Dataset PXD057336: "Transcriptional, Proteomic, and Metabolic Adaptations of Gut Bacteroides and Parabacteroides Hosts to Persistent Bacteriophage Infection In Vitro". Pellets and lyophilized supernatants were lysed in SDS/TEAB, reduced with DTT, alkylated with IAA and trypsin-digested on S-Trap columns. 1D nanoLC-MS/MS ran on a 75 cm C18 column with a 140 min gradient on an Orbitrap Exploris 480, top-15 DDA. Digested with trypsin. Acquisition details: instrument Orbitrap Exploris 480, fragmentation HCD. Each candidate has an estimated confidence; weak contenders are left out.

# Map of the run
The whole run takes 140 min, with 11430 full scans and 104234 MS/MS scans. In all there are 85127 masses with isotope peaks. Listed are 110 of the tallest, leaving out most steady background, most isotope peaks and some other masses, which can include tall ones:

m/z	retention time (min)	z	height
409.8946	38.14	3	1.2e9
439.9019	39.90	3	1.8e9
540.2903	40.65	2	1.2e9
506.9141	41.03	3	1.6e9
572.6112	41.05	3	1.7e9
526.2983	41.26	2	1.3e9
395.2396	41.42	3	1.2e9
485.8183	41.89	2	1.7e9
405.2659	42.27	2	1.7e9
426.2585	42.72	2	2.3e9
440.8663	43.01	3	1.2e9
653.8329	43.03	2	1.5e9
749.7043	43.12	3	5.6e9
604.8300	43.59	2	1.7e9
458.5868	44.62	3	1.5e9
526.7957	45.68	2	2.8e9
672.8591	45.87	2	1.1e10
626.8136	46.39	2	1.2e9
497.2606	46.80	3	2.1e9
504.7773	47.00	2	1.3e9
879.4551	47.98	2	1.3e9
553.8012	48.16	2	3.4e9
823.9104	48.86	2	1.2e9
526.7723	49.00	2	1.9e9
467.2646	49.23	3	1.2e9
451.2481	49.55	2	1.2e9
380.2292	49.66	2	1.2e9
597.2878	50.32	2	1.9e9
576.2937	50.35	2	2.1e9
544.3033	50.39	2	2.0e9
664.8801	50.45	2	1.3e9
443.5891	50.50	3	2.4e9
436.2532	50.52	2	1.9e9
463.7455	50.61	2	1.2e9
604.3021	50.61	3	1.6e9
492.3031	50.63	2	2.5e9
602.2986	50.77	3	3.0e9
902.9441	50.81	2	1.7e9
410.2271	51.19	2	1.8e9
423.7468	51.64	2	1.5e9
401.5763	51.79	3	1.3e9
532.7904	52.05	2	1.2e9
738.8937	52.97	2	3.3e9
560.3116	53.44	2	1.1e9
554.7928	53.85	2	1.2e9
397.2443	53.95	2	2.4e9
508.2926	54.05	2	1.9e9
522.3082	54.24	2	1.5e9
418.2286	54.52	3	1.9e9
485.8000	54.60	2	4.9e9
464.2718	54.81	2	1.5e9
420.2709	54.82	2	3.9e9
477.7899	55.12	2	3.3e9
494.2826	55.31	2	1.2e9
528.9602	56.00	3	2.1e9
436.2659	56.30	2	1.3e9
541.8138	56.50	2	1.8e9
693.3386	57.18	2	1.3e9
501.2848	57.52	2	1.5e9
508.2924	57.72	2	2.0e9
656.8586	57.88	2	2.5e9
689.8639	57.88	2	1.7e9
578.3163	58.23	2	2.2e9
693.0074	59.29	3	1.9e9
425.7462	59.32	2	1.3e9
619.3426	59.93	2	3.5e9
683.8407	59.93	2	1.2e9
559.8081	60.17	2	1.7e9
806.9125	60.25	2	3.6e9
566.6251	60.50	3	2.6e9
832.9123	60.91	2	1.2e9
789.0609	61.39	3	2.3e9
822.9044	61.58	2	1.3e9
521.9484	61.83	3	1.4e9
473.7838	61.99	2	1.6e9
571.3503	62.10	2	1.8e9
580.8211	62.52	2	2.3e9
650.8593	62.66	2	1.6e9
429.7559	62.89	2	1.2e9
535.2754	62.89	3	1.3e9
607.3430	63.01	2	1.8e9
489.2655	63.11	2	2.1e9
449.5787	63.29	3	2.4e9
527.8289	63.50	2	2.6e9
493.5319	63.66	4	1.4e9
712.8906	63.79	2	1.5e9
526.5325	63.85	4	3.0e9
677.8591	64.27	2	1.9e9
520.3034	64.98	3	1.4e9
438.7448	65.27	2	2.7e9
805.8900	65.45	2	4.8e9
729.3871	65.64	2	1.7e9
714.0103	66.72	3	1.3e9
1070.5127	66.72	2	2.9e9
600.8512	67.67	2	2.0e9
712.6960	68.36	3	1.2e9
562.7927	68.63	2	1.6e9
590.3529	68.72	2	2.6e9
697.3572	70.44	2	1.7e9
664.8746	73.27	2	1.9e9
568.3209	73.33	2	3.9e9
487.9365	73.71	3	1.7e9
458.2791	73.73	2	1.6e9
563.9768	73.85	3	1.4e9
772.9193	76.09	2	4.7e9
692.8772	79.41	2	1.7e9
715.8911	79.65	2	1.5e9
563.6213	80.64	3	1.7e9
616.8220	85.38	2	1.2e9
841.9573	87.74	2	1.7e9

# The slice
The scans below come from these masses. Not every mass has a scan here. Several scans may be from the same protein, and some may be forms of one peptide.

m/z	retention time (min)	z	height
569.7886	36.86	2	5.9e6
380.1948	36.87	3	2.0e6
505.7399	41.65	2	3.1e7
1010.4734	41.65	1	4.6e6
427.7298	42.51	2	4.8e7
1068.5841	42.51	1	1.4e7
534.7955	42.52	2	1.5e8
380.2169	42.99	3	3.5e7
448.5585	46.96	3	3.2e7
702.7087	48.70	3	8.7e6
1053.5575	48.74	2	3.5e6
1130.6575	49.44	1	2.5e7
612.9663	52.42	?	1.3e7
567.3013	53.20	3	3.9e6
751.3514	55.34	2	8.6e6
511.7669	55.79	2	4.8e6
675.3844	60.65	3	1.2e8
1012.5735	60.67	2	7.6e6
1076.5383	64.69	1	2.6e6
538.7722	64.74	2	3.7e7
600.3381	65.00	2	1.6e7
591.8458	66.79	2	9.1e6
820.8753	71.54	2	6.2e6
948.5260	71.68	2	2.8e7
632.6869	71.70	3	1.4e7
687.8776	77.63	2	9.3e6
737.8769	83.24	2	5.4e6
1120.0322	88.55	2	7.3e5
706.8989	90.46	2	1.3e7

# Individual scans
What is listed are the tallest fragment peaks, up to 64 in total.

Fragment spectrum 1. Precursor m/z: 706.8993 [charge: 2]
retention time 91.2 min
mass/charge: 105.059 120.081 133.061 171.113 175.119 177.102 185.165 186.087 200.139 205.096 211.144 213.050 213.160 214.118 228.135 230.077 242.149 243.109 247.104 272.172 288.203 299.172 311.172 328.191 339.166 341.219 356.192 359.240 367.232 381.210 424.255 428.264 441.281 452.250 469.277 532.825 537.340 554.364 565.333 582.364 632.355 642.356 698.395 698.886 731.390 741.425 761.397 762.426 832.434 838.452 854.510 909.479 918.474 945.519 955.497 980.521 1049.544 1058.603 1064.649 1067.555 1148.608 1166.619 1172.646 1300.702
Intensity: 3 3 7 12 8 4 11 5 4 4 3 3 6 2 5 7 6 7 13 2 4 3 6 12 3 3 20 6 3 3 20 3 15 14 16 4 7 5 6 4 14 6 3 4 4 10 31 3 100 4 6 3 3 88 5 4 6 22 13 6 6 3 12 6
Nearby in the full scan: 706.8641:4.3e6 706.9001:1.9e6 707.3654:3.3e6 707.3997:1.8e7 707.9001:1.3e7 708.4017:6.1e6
ID: GFGSPLIVVDGVPR - strong
Source protein: TonB-dependent receptor (DW712_16100, A0A414L660, Bacteroides intestinalis)
Labelled peaks: 120.081 imm. F, 175.119 y1, 177.102 a2, 205.096 b2, 272.172 y2, 428.264 y4, 532.825 y10^2, 642.356 y6, 698.395 precursor-NH3^2, 741.425 y7, 854.510 y8, 1064.649 y10
Probable co-eluting peptide: LGANLLAEC[+57.0215]LALR (2+, m/z 707.40): 171.113 b2, 242.149 b3, 288.203 y2, 356.192 b4, 359.240 y3, 469.277 b5, 582.364 b6, 632.355 y5, 761.397 y6, 832.434 y7, 945.519 y8, 1058.603 y9, 1172.646 y10, 1300.702 y12

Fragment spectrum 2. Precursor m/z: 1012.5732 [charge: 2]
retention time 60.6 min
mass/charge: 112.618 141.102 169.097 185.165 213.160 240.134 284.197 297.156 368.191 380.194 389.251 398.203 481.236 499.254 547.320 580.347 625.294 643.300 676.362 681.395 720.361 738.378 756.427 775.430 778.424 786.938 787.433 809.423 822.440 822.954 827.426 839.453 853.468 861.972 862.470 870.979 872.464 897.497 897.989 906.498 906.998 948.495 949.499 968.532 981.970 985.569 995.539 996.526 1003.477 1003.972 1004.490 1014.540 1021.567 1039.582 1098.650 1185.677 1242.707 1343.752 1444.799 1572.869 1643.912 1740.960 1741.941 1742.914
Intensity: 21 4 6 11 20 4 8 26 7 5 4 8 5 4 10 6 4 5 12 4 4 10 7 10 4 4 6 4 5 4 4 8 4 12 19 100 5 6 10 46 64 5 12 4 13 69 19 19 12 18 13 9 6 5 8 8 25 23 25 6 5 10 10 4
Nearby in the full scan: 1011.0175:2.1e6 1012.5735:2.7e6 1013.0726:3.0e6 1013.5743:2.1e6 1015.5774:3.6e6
ID: IVAPAQTTGSIPIVESANKK - very strong
Source protein: Spermidine/putrescine import ATP-binding protein PotA (potA, A0A4Q5HDB6, Bacteroides intestinalis)
Labelled peaks: 141.102 int AP-CO, 169.097 int AP, 185.165 a2, 213.160 b2, 240.134 int APA, 284.197 b3, 297.156 int PAQ, 368.191 int APAQ, 389.251 y3, 398.203 int PAQT, 499.254 int PAQTT, 547.320 y5, 580.347 b6, 676.362 y6, 681.395 b7, 775.430 y7, 778.424 y15-NH3^2, 786.938 y15^2, 787.433 y15^2 isotope, 839.453 b9, 861.972 y17-H2O^2, 862.470 y17-NH3^2, 870.979 y17^2, 897.497 y18-H2O^2, 897.989 y18-NH3^2, 906.498 y18^2, 906.998 y18^2 isotope, 968.532 y9-NH3, 985.569 y9, 1021.567 b11-H2O, 1039.582 b11, 1098.650 y10, 1185.677 y11, 1242.707 y12, 1343.752 y13, 1444.799 y14, 1572.869 y15, 1643.912 y16, 1740.960 y17

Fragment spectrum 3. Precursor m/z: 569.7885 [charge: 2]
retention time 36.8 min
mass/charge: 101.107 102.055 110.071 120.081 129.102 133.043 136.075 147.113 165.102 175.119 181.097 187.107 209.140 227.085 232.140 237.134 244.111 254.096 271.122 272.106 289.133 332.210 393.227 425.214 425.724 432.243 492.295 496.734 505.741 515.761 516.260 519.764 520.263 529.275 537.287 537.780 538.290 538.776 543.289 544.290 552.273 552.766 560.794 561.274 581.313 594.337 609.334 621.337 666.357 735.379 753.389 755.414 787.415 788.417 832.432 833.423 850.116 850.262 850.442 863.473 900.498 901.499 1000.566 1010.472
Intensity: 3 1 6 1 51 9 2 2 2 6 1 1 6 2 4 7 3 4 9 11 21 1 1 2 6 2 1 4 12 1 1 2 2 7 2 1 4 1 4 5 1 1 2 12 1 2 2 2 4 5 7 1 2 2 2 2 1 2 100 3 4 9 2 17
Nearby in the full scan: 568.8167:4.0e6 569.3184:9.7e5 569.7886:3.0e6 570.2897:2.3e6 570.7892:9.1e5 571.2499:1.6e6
ID: KC[+57.0215]PSGALSYR - very strong
Source protein: (4Fe-4S)-binding protein (DW712_02075, A0A139LSH4, Bacteroides intestinalis)
Labelled peaks: 101.107 a1, 133.043 imm. C(cam), 136.075 imm. Y, 175.119 y1, 271.122 b2-H2O, 272.106 b2-NH3, 289.133 b2, 425.214 y3, 425.724 y8^2, 496.734 y9-H2O^2, 505.741 y9^2, 561.274 precursor-NH3^2, 609.334 y5, 666.357 y6, 735.379 y7-H2O, 753.389 y7, 832.432 y8-H2O, 833.423 y8-NH3, 850.442 y8, 1010.472 y9
Probable co-eluting peptide: EM[+15.9949]KNEVAFR (2+, m/z 570.28): 393.227 y3, 492.295 y4, 621.337 y5, 863.473 y7

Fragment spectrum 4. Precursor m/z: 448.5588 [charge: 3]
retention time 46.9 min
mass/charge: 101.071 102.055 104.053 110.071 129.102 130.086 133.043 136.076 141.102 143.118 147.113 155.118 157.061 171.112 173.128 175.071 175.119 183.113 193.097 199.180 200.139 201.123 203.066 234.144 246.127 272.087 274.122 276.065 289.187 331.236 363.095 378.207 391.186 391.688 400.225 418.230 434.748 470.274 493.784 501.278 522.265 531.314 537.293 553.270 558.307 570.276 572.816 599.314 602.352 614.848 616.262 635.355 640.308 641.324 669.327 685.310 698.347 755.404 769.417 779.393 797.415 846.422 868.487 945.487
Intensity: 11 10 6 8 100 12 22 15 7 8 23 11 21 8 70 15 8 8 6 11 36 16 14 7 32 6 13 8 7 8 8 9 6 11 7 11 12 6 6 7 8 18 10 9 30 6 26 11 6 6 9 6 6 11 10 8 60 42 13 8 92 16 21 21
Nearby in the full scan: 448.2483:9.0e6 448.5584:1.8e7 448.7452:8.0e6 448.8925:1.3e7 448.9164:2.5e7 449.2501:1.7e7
ID: SDC[+57.0215]IIGVEHVSK - very strong
Source protein: Spermidine/putrescine import ATP-binding protein PotA (potA, A0A4Q5HDB6, Bacteroides intestinalis)
Labelled peaks: 102.055 imm. E, 110.071 imm. H, 129.102 y1-H2O, 130.086 y1-NH3, 133.043 imm. C(cam), 147.113 y1, 175.071 a2, 203.066 b2, 234.144 y2, 363.095 b3, 378.207 y7^2, 434.748 y8^2, 470.274 y4, 599.314 y5, 755.404 y7, 868.487 y8
Probable co-eluting peptide: TVAKVDEAAEALK (3+, m/z 448.92): 201.123 b2, 331.236 y3, 531.314 y5, 602.352 y6, 846.422 y8, 945.487 y9

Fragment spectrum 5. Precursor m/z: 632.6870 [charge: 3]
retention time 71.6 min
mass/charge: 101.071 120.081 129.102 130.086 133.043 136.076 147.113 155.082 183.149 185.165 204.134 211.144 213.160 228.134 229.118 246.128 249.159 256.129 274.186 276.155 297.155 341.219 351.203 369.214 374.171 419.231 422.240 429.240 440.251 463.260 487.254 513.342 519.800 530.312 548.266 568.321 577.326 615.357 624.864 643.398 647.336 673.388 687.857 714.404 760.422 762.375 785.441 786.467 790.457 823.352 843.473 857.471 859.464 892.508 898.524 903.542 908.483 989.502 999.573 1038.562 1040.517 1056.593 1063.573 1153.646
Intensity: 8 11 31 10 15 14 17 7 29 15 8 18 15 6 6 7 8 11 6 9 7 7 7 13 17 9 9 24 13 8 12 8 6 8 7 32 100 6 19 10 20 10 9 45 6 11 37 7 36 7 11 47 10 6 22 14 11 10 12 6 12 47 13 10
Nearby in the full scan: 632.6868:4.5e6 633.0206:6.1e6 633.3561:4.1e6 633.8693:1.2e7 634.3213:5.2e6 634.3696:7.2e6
Against scan 2, this peptide measures about 128.09 Da lighter. The peaks in common include that scan's b2. Shifted by that mass: scan 2's y6 to 548.266 (y5 here), y7 to 647.336 (y6 here), y9 to 857.471 (y8 here).
ID: IVAPAQTTGSIPIVESANK - strong
Source protein: Spermidine/putrescine import ATP-binding protein PotA (potA, A0A4Q5HDB6, Bacteroides intestinalis)
Labelled peaks: 101.071 imm. Q, 129.102 y1-H2O, 130.086 y1-NH3, 147.113 y1, 185.165 a2, 213.160 b2, 429.240 y8^2, 548.266 y5, 647.336 y6, 760.422 y7, 857.471 y8, 908.483 b10-H2O

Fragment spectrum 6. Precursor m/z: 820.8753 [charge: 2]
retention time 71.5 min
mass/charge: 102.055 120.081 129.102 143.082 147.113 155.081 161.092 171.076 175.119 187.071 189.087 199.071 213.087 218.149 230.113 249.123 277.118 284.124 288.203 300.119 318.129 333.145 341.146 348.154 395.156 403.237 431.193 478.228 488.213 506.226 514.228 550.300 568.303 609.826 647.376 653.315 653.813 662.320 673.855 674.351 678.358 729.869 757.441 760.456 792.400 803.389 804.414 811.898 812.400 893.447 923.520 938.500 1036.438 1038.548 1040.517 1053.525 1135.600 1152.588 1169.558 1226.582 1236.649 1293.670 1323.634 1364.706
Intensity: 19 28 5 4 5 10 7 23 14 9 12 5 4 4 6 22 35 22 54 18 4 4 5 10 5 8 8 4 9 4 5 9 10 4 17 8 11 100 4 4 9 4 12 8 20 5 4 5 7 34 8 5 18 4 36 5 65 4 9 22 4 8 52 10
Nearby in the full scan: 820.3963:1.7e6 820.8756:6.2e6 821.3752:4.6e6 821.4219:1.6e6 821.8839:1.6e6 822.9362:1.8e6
ID: TSEPGEFTNQFDIR - strong
Source protein: TonB-dependent receptor (DW712_16100, A0A414L660, Bacteroides intestinalis)
Labelled peaks: 102.055 imm. E, 120.081 imm. F, 155.081 int PG, 161.092 a2, 171.076 b2-H2O, 175.119 y1, 187.071 int GE, 189.087 b2, 249.123 int FT, 284.124 int EPG, 288.203 y2, 300.119 b3-H2O, 318.129 b3, 431.193 int PGEF, 550.300 y4, 653.315 y11-H2O^2, 653.813 y11-NH3^2, 662.320 y11^2, 678.358 y5, 792.400 y6, 893.447 y7, 1040.517 y8, 1169.558 y9, 1226.582 y10, 1323.634 y11
Probable co-eluting peptide: FEAGTPDYIGTTGLAK (2+, m/z 820.91): 147.113 y1, 218.149 y2, 277.118 b2, 348.154 b3, 506.226 b5, 647.376 y7, 760.456 y8, 923.520 y9, 1038.548 y10, 1135.600 y11, 1236.649 y12, 1293.670 y13, 1364.706 y14

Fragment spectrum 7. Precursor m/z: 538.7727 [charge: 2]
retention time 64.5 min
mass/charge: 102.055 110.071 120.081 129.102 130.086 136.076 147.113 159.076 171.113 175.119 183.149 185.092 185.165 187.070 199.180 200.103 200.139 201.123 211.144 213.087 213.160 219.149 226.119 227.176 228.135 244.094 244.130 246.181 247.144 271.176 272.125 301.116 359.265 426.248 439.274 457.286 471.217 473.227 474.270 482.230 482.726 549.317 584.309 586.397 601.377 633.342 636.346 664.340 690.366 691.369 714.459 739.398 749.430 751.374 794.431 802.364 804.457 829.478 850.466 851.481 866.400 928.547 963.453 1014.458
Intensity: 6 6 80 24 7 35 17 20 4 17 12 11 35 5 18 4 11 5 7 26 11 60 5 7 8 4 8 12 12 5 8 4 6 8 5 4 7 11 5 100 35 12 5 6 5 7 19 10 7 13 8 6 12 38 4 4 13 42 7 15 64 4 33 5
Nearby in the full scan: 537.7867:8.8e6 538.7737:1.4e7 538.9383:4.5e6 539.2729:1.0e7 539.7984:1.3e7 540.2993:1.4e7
ID: LPDSDNLFR - very strong
Source protein: Uncharacterized protein (EAJ06_05055, A0A4V1YVS7, Bacteroides intestinalis)
Labelled peaks: 120.081 imm. F, 175.119 y1, 183.149 a2, 211.144 b2, 473.227 y8-H2O^2, 482.230 y8^2, 549.317 y4, 664.340 y5, 751.374 y6, 866.400 y7, 963.453 y8
Probable co-eluting peptide: FVDGAAGVLVK (2+, m/z 538.31): 147.113 y1, 246.181 y2, 247.144 b2, 359.265 y3, 586.397 y6, 829.478 y9, 928.547 y10

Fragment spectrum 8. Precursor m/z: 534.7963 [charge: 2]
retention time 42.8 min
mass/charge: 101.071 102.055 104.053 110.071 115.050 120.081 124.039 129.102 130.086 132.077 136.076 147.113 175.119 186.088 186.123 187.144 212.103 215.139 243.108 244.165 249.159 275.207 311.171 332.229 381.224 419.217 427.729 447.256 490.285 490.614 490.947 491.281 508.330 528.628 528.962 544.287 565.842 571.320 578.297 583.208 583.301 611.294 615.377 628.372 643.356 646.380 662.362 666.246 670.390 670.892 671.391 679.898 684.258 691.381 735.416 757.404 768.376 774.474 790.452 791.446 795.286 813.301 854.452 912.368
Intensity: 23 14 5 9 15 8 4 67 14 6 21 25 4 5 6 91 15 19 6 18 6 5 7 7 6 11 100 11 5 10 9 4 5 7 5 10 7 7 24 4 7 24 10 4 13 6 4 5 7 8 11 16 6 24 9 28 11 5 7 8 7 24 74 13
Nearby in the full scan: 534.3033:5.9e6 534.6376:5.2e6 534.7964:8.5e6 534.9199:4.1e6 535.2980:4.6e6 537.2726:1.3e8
ID: TLPNVYHPK - very strong
Source protein: (4Fe-4S)-binding protein (DW712_02075, A0A139LSH4, Bacteroides intestinalis)
Labelled peaks: 110.071 imm. H, 129.102 y1-H2O, 130.086 y1-NH3, 136.076 imm. Y, 147.113 y1, 187.144 a2, 212.103 int PN, 215.139 b2, 244.165 y2, 311.171 int PNV, 381.224 y3, 419.217 y7-NH3^2, 427.729 y7^2, 544.287 y4, 611.294 int PNVYH, 643.356 y5, 757.404 y6, 854.452 y7

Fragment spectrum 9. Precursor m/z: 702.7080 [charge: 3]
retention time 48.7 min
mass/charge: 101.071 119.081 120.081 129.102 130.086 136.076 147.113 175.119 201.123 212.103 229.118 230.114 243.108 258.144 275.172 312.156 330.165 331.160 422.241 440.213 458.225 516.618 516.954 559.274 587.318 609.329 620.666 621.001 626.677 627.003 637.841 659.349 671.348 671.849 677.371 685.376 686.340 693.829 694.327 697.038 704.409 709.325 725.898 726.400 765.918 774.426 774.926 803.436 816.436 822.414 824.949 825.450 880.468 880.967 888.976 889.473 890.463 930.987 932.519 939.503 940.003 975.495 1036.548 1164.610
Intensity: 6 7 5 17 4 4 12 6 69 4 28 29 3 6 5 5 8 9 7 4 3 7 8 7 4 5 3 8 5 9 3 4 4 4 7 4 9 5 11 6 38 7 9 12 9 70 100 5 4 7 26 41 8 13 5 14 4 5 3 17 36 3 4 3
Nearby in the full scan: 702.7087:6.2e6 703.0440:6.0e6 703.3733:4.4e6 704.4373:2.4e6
ID: DITQTPPHQRPVNTVFQK - very strong
Source protein: Spermidine/putrescine import ATP-binding protein PotA (potA, A0A4Q5HDB6, Bacteroides intestinalis)
Labelled peaks: 101.071 imm. Q, 120.081 imm. F, 129.102 y1-H2O, 130.086 y1-NH3, 147.113 y1, 201.123 a2, 212.103 int TQ-H2O, 229.118 b2, 230.114 int TQ, 258.144 y2-NH3, 275.172 y2, 312.156 b3-H2O, 330.165 b3, 331.160 int TQT, 422.241 y3, 440.213 b4-H2O, 458.225 b4, 559.274 b5, 677.371 y11^2, 697.038 precursor-NH3^3, 725.898 y12^2, 726.400 y12^2 isotope, 765.918 y13-NH3^2, 774.426 y13^2, 774.926 y13^2 isotope, 816.436 y14-NH3^2, 824.949 y14^2, 825.450 y14^2 isotope, 880.468 y15-NH3^2, 880.967 y15-NH3^2 isotope, 888.976 y15^2, 930.987 y16-NH3^2, 932.519 y8, 939.503 y16^2, 940.003 y16^2 isotope

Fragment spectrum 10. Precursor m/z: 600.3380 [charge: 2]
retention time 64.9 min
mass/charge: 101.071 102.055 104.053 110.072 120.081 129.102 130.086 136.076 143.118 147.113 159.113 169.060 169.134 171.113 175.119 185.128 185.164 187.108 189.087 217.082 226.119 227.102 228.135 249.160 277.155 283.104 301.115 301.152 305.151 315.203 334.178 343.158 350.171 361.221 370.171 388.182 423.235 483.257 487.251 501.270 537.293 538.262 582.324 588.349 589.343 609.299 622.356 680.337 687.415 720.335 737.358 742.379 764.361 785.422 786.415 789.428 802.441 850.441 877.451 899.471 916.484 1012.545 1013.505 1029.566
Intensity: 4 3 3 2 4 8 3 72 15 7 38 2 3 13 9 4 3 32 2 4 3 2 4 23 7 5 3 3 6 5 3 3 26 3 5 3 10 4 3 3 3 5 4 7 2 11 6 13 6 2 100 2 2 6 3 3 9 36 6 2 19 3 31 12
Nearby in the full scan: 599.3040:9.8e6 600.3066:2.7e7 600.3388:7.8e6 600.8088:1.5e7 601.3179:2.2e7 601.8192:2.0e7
ID: AVLNDVNLSVR - very strong
Source protein: Spermidine/putrescine import ATP-binding protein PotA (potA, A0A4Q5HDB6, Bacteroides intestinalis)
Labelled peaks: 143.118 a2, 171.113 b2, 175.119 y1, 361.221 y3, 588.349 y5, 687.415 y6, 785.422 y7-NH3, 802.441 y7, 916.484 y8, 1012.545 y9-NH3, 1029.566 y9
Probable co-eluting peptide: SVYLGAADTFR (2+, m/z 600.31): 187.108 b2, 350.171 b3, 423.235 y3, 538.262 y4, 609.299 y5, 680.337 y6, 737.358 y7, 850.441 y8, 1013.505 y9

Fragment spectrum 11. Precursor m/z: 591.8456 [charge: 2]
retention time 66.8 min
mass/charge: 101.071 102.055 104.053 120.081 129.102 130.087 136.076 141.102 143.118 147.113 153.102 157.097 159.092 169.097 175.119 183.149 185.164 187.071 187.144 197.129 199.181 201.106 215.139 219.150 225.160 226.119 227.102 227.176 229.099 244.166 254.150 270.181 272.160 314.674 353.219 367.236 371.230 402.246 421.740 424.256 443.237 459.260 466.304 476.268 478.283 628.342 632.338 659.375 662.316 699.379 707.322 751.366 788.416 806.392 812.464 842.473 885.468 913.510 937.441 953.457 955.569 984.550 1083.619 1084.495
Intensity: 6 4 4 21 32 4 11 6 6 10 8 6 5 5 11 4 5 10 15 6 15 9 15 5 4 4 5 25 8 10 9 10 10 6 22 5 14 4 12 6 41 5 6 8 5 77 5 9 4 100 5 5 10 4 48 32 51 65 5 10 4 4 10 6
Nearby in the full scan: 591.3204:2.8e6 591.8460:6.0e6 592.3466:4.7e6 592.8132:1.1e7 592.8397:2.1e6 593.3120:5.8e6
ID: VGITIAPENIR - very strong
Source protein: Spermidine/putrescine import ATP-binding protein PotA (potA, A0A4Q5HDB6, Bacteroides intestinalis)
Labelled peaks: 102.055 imm. E, 129.102 a2, 141.102 int AP-CO, 157.097 b2, 169.097 int AP, 175.119 y1, 187.144 int IT-CO, 197.129 int IT-H2O, 215.139 int IT, 227.102 int PE, 254.150 int GIT-H2O, 270.181 b3, 272.160 int GIT, 314.674 y5^2, 353.219 b4-H2O, 371.230 b4, 402.246 y3, 466.304 b5-H2O, 628.342 y5, 699.379 y6, 812.464 y7, 913.510 y8, 1083.619 y10

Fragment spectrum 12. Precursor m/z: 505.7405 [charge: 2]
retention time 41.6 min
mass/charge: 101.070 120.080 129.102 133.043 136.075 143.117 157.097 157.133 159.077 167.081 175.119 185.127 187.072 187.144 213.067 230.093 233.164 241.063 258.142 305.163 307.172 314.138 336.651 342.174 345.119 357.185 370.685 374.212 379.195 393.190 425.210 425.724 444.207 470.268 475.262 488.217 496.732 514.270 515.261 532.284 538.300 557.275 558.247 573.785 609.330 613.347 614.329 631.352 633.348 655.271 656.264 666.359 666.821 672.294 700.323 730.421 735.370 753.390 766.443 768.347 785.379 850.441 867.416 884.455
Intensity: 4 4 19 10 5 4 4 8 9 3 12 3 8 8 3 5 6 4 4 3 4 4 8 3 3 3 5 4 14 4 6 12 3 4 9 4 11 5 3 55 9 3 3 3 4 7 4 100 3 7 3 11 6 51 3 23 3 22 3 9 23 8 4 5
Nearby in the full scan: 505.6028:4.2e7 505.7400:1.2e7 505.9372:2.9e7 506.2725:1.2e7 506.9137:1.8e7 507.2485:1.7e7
Against scan 3, the neutral mass is about 128.10 Da lighter. Shared peaks include scan 3's y1, y3, y5, y6, y7, y8 and y8^2.
ID: C[+57.0215]PSGALSYR - very strong
Source protein: (4Fe-4S)-binding protein (DW712_02075, A0A139LSH4, Bacteroides intestinalis)
Labelled peaks: 133.043 a1, 136.075 imm. Y, 175.119 y1, 230.093 a2, 345.119 b3, 425.210 y3, 425.724 y8^2, 496.732 precursor-H2O^2, 538.300 y4, 609.330 y5, 666.359 y6, 735.370 y7-H2O, 753.390 y7, 850.441 y8

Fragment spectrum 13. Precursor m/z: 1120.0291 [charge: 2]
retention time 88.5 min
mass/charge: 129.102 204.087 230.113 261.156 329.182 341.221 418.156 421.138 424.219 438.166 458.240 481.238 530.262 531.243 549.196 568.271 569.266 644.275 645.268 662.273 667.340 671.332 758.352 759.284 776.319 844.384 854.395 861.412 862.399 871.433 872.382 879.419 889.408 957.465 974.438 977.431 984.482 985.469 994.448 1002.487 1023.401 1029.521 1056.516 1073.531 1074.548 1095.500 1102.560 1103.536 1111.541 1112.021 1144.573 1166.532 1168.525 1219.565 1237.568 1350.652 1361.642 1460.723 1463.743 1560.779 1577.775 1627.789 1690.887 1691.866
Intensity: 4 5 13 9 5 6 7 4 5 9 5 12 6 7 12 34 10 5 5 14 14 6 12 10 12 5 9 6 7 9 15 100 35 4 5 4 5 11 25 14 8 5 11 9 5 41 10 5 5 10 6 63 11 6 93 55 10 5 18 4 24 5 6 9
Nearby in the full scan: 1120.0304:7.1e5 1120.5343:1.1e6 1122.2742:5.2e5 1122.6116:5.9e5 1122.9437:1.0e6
ID: MSSDQLNLLAATDPDVSGYNK - very strong
Source protein: TonB-dependent receptor (DW712_16100, A0A414L660, Bacteroides intestinalis)
Labelled peaks: 129.102 y1-H2O, 261.156 y2, 341.221 int LNL, 418.156 int SSDQ, 421.138 b4, 424.219 y3, 481.238 y4, 549.196 b5, 568.271 y5, 644.275 b6-H2O, 662.273 b6, 667.340 y6, 776.319 b7, 861.412 y8-H2O, 862.399 y8-NH3, 872.382 b8-NH3, 879.419 y8, 889.408 b8, 977.431 y9-NH3, 984.482 b9-H2O, 985.469 b9-NH3, 994.448 y9, 1002.487 b9, 1073.531 b10, 1095.500 y10, 1144.573 b11, 1166.532 y11, 1219.565 y12-H2O, 1237.568 y12, 1350.652 y13, 1463.743 y14, 1577.775 y15

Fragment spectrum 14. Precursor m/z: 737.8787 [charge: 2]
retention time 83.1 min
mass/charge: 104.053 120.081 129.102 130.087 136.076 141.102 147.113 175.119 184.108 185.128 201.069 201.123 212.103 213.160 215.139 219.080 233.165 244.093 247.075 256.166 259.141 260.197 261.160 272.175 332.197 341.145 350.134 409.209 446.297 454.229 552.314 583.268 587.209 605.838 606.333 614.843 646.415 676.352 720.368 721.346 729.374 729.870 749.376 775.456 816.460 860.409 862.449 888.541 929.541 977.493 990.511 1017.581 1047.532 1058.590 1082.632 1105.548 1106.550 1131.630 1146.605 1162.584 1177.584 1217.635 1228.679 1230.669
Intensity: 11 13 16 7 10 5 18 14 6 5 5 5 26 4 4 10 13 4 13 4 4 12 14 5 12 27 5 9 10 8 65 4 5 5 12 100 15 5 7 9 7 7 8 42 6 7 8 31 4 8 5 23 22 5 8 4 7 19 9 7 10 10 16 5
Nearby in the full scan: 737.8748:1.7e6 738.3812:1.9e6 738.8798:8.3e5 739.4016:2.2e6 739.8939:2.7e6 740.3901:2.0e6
ID: MDPNEIESISVLK - very strong
Source protein: TonB-dependent receptor (DW712_16100, A0A414L660, Bacteroides intestinalis)
Labelled peaks: 104.053 imm. M, 129.102 y1-H2O, 130.087 y1-NH3, 147.113 y1, 184.108 int PN-CO, 201.123 int SI, 212.103 int PN, 213.160 int VL, 219.080 a2, 244.093 int NE, 247.075 b2, 260.197 y2, 341.145 int PNE, 446.297 y4, 454.229 int PNEI, 587.209 b5, 605.838 y11-H2O^2, 606.333 y11-NH3^2, 614.843 y11^2, 646.415 y6, 775.456 y7, 888.541 y8, 1017.581 y9, 1131.630 y10, 1228.679 y11

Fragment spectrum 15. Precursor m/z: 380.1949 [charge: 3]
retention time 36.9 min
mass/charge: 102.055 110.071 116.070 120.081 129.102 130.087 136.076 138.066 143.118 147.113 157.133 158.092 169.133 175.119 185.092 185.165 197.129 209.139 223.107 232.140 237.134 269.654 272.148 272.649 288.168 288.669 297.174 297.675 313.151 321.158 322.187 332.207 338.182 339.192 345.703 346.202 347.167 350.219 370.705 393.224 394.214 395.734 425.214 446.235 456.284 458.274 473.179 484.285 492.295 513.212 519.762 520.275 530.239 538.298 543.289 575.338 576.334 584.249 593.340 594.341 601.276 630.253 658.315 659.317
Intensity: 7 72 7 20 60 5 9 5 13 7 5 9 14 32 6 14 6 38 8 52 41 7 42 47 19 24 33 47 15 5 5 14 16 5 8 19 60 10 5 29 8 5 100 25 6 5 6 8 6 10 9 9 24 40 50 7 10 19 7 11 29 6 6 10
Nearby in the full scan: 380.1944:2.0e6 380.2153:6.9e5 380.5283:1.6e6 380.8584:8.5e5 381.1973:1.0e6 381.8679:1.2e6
Relative to scan 12, the neutral mass is about 128.10 Da heavier. The peaks in common include that scan's y1, y3 and y4.
ID: KC[+57.0215]PSGALSYR - very strong
Source protein: (4Fe-4S)-binding protein (DW712_02075, A0A139LSH4, Bacteroides intestinalis)
Labelled peaks: 136.076 imm. Y, 158.092 y1-NH3, 175.119 y1, 269.654 y4^2, 313.151 int PSGA, 321.158 y2-NH3, 338.182 y2, 425.214 y3, 513.212 b5-NH3, 530.239 b5, 538.298 y4, 584.249 b6-NH3, 601.276 b6

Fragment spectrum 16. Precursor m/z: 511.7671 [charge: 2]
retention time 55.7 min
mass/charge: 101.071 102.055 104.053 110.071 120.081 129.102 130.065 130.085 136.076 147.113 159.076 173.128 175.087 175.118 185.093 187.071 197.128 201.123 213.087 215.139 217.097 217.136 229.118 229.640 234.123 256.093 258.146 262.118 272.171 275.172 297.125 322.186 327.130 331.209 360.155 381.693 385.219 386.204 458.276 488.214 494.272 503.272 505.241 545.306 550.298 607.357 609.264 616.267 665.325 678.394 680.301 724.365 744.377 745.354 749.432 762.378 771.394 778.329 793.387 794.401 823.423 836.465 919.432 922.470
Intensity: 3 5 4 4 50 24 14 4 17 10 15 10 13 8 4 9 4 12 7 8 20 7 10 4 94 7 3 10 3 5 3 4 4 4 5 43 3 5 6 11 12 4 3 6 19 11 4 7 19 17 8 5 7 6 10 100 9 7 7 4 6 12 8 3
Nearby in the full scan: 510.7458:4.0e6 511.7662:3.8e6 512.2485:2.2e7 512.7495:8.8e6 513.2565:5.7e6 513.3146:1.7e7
ID: DASAAIYGVR - very strong
Source protein: TonB-dependent receptor (DW712_16100, A0A414L660, Bacteroides intestinalis)
Labelled peaks: 136.076 imm. Y, 159.076 a2, 175.118 y1, 187.071 b2, 256.093 b3-H2O, 327.130 b4-H2O, 331.209 y3, 494.272 y4, 607.357 y5, 678.394 y6, 749.432 y7, 836.465 y8

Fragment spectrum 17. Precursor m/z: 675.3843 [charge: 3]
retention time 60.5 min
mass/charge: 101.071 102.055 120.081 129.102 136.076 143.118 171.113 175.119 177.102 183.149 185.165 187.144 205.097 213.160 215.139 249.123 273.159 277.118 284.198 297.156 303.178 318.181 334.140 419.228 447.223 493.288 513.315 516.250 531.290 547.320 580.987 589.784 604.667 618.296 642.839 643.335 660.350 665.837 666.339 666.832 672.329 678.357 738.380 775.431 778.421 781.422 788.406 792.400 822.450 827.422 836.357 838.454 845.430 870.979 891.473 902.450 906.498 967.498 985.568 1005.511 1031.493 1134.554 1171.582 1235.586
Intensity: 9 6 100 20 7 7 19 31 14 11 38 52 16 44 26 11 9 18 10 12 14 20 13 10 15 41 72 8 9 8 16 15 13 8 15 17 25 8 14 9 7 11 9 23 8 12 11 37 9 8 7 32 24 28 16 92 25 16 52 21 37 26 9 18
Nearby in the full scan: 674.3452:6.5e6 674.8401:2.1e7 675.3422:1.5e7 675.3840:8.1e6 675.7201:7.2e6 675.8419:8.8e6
Same neutral mass as scan 2, in a different charge state and at about the same time. Shared peaks include that scan's b2, b3, y5, y7, y9, y17^2 and y18^2.
ID: IVAPAQTTGSIPIVESANKK - strong
Source protein: Spermidine/putrescine import ATP-binding protein PotA (potA, A0A4Q5HDB6, Bacteroides intestinalis)
Labelled peaks: 101.071 imm. Q, 102.055 imm. E, 129.102 y1-H2O, 185.165 a2, 213.160 b2, 284.198 b3, 297.156 int PAQ, 493.288 y9^2, 547.320 y5, 580.987 y17^3, 604.667 y18^3, 775.431 y7, 778.421 y15-NH3^2, 822.450 y16^2, 870.979 y17^2, 906.498 y18^2, 985.568 y9
Probable co-eluting peptide: IGFEGGQM[+15.9949]PIQR (2+, m/z 674.84): 171.113 b2, 175.119 y1, 303.178 y2, 318.181 b3, 447.223 b4, 513.315 y4, 660.350 y5, 788.406 y6, 836.357 b8, 845.430 y7, 902.450 y8, 1031.493 y9, 1235.586 y11

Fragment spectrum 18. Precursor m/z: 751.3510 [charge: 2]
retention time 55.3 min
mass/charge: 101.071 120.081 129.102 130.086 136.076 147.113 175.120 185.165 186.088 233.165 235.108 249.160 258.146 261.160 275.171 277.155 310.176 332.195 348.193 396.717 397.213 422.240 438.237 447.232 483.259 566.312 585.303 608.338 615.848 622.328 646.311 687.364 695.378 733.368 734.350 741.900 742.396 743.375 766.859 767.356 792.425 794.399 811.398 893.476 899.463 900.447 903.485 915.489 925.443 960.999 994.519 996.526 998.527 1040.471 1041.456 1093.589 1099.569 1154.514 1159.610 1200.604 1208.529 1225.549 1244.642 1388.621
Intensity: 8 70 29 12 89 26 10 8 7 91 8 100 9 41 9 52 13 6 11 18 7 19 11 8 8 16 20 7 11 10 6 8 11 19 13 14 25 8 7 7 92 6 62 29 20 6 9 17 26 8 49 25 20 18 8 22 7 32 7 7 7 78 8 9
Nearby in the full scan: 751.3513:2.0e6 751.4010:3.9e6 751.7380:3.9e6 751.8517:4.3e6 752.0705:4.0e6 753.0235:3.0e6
ID: LYANDNPEYFQK - very strong
Source protein: TonB-dependent receptor (DW712_16100, A0A414L660, Bacteroides intestinalis)
Labelled peaks: 101.071 imm. Q, 120.081 imm. F, 129.102 y1-H2O, 130.086 y1-NH3, 136.076 imm. Y, 147.113 y1, 186.088 int AN, 235.108 int YA, 249.160 a2, 258.146 y2-NH3, 275.171 y2, 277.155 b2, 348.193 b3, 422.240 y3, 585.303 y4, 811.398 y6, 925.443 y7, 1040.471 y8, 1154.514 y9, 1208.529 y10-NH3, 1225.549 y10, 1388.621 y11
Probable co-eluting peptide: FLADNKGKEGVVTTPSGLQYK (3+, m/z 751.40): 261.160 b2, 310.176 y2, 332.195 b3, 438.237 y3, 608.338 y5, 792.425 y7, 893.476 y8, 994.519 y9, 1093.589 y10, 1159.610 b11

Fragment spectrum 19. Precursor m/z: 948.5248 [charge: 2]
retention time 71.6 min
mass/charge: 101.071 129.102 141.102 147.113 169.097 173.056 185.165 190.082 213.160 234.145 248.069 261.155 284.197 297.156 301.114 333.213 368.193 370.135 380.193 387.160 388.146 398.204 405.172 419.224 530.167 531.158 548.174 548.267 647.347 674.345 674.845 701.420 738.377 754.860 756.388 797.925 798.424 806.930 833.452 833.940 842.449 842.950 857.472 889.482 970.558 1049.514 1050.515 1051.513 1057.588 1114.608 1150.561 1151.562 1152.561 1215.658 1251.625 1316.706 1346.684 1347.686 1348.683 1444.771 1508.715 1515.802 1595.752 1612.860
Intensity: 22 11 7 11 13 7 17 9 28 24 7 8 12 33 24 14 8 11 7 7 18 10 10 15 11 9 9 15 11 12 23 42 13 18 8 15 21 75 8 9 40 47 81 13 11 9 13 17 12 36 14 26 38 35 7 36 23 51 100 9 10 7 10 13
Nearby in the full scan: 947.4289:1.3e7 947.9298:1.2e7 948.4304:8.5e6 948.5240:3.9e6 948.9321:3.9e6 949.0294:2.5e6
The same neutral mass as scan 5, in a different charge state and at about the same time. Shared peaks include scan 5's b2, y1, y5 and y8.
ID: IVAPAQTTGSIPIVESANK - very strong
Source protein: Spermidine/putrescine import ATP-binding protein PotA (potA, A0A4Q5HDB6, Bacteroides intestinalis)
Labelled peaks: 101.071 imm. Q, 129.102 y1-H2O, 141.102 int AP-CO, 147.113 y1, 169.097 int AP, 185.165 a2, 213.160 b2, 261.155 y2, 284.197 b3, 297.156 int PAQ, 368.193 int APAQ, 398.204 int PAQT, 419.224 y4, 548.267 y5, 797.925 y16-H2O^2, 798.424 y16-NH3^2, 806.930 y16^2, 833.940 y17-NH3^2, 842.449 y17^2, 842.950 y17^2 isotope, 857.472 y8, 970.558 y9, 1057.588 y10, 1114.608 y11, 1215.658 y12, 1316.706 y13, 1444.771 y14, 1515.802 y15, 1612.860 y16
Probable co-eluting peptide: DGQSC[+57.0215]PVTC[+57.0215]GMPSALVSK (2+, m/z 947.43): 173.056 b2, 234.145 y2, 301.114 b3, 333.213 y3, 388.146 b4, 548.174 b5, 701.420 y7, 889.482 y9, 1049.514 y10, 1150.561 y11, 1346.684 y13

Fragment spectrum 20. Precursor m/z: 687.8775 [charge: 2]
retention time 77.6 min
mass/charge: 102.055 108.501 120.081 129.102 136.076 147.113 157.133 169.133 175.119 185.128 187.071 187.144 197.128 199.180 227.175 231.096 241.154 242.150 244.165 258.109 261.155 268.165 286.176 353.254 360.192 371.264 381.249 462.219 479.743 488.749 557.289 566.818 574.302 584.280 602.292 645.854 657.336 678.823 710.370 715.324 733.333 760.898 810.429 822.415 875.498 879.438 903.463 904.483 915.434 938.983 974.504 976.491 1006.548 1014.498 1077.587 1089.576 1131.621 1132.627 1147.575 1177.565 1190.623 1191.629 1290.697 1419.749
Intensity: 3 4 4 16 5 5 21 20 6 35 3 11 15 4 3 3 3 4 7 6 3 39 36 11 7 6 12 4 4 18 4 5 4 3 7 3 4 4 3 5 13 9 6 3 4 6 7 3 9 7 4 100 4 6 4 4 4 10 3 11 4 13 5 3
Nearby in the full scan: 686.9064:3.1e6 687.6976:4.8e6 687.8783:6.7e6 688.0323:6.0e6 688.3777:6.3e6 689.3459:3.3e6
ID: IATIPGTFGAAMPK - very strong
Source protein: TonB-dependent receptor (DW712_16100, A0A414L660, Bacteroides intestinalis)
Labelled peaks: 120.081 imm. F, 129.102 y1-H2O, 147.113 y1, 157.133 a2, 185.128 b2, 244.165 y2, 268.165 b3-H2O, 286.176 b3, 381.249 b4-H2O, 479.743 y10-H2O^2, 488.749 y10^2, 574.302 y6, 822.415 y8, 879.438 y9, 976.491 y10, 1089.576 y11, 1190.623 y12
Probable co-eluting peptide: IAAGEVTEVNAMTRPFLNK (3+, m/z 687.70): 261.155 y2, 1006.548 y8, 1077.587 y9, 1191.629 y10, 1290.697 y11, 1419.749 y12

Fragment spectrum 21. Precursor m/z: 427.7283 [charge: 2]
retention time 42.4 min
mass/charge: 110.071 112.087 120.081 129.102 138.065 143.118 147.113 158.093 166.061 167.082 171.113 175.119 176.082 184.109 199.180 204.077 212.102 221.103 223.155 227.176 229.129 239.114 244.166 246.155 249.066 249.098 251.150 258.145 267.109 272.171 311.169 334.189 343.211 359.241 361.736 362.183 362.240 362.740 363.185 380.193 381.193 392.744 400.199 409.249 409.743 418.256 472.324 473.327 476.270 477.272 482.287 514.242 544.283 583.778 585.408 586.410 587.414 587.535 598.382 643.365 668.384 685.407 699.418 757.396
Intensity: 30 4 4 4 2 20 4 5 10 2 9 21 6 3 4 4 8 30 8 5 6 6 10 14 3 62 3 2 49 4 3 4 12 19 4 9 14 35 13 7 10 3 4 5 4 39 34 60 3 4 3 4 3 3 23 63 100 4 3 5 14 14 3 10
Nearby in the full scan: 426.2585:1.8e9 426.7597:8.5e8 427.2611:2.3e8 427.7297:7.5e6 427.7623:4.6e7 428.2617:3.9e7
Against scan 8, this peptide measures about 214.14 Da lighter. The two peak together, so the shorter may have broken off the longer in the ion source. Shared peaks include that scan's y1, y2, y4, y5 and y6.
ID: PNVYHPK - weak
Source protein: (4Fe-4S)-binding protein (DW712_02075, A0A139LSH4, Bacteroides intestinalis), if the peptide is right
Labelled peaks: 110.071 imm. H, 129.102 y1-H2O, 147.113 y1, 184.109 a2, 212.102 b2, 244.166 y2, 311.169 b3, 544.283 y4, 643.365 y5, 757.396 y6

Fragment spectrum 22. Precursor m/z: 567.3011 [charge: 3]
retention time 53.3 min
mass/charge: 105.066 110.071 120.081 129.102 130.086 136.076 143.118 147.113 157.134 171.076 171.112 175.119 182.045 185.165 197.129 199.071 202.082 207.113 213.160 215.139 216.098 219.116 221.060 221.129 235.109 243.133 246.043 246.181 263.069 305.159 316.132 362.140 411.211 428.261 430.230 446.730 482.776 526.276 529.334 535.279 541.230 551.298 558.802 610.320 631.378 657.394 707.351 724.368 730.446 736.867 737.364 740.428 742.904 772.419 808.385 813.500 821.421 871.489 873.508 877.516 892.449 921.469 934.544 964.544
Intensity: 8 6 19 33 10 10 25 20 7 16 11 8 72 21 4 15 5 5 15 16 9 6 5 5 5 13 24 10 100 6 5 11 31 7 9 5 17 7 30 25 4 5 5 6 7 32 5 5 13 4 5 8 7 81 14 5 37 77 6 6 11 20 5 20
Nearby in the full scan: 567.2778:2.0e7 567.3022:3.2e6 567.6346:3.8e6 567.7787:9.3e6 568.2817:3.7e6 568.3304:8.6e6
ID: SQNAQNMLTGKVPGVR - strong
Source protein: TonB-dependent receptor (DW712_16100, A0A414L660, Bacteroides intestinalis)
Labelled peaks: 175.119 y1, 199.071 b2-NH3, 216.098 b2, 428.261 y4, 742.904 y14^2, 813.500 y8
Probable co-eluting peptide: DM[+15.9949]VDGAPSVVK (2+, m/z 567.28): 147.113 y1, 246.181 y2, 263.069 b2, 362.140 b3, 529.334 y5, 657.394 y7, 772.419 y8, 871.489 y9

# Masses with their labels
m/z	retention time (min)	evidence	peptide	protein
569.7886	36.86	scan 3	KC[+57.0215]PSGALSYR	(4Fe-4S)-binding protein (A0A139LSH4)
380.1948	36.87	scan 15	KC[+57.0215]PSGALSYR	(4Fe-4S)-binding protein (A0A139LSH4)
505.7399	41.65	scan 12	C[+57.0215]PSGALSYR	(4Fe-4S)-binding protein (A0A139LSH4)
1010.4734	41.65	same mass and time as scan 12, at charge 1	C[+57.0215]PSGALSYR	(4Fe-4S)-binding protein (A0A139LSH4)
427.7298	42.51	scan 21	PNVYHPK (uncertain)	(4Fe-4S)-binding protein (A0A139LSH4), if the peptide is right
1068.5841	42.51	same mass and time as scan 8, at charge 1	TLPNVYHPK	(4Fe-4S)-binding protein (A0A139LSH4)
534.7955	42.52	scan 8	TLPNVYHPK	(4Fe-4S)-binding protein (A0A139LSH4)
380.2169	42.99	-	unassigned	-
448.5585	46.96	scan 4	SDC[+57.0215]IIGVEHVSK	potA
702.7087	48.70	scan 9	DITQTPPHQRPVNTVFQK	potA
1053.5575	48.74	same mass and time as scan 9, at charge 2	DITQTPPHQRPVNTVFQK	potA
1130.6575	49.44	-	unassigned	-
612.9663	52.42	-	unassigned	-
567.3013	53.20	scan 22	SQNAQNMLTGKVPGVR	TonB-dependent receptor (A0A414L660)
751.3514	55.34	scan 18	LYANDNPEYFQK	TonB-dependent receptor (A0A414L660)
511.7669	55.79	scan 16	DASAAIYGVR	TonB-dependent receptor (A0A414L660)
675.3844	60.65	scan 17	IVAPAQTTGSIPIVESANKK	potA
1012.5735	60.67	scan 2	IVAPAQTTGSIPIVESANKK	potA
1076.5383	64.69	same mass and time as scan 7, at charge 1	LPDSDNLFR	Uncharacterized protein (A0A4V1YVS7)
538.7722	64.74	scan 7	LPDSDNLFR	Uncharacterized protein (A0A4V1YVS7)
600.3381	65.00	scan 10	AVLNDVNLSVR	potA
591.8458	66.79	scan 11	VGITIAPENIR	potA
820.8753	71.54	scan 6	TSEPGEFTNQFDIR	TonB-dependent receptor (A0A414L660)
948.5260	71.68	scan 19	IVAPAQTTGSIPIVESANK	potA
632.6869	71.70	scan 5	IVAPAQTTGSIPIVESANK	potA
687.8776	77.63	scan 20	IATIPGTFGAAMPK	TonB-dependent receptor (A0A414L660)
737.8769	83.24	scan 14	MDPNEIESISVLK	TonB-dependent receptor (A0A414L660)
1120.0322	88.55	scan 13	MSSDQLNLLAATDPDVSGYNK	TonB-dependent receptor (A0A414L660)
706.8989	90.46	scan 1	GFGSPLIVVDGVPR	TonB-dependent receptor (A0A414L660)

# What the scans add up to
- Scans 1, 6, 13, 14, 16, 18, 20 and 22: 8 peptides of TonB-dependent receptor (DW712_16100, A0A414L660, Bacteroides intestinalis). These scans cover residues 158-173, 178-205, 211-233, 413-445 and 754-767 of its 1065 residues.
- Scans 2, 4, 5, 9, 10, 11, 17 and 19: 6 peptides of Spermidine/putrescine import ATP-binding protein PotA (potA, A0A4Q5HDB6, Bacteroides intestinalis). These scans cover residues 4-15, 21-31, 70-87 and 446-476 of its 480 residues.
- Scans 3, 8, 12 and 15: 3 peptides of (4Fe-4S)-binding protein (DW712_02075, A0A139LSH4, Bacteroides intestinalis). These scans cover residues 30-38 and 59-68 of its 76 residues. Scan 21 may belong here too.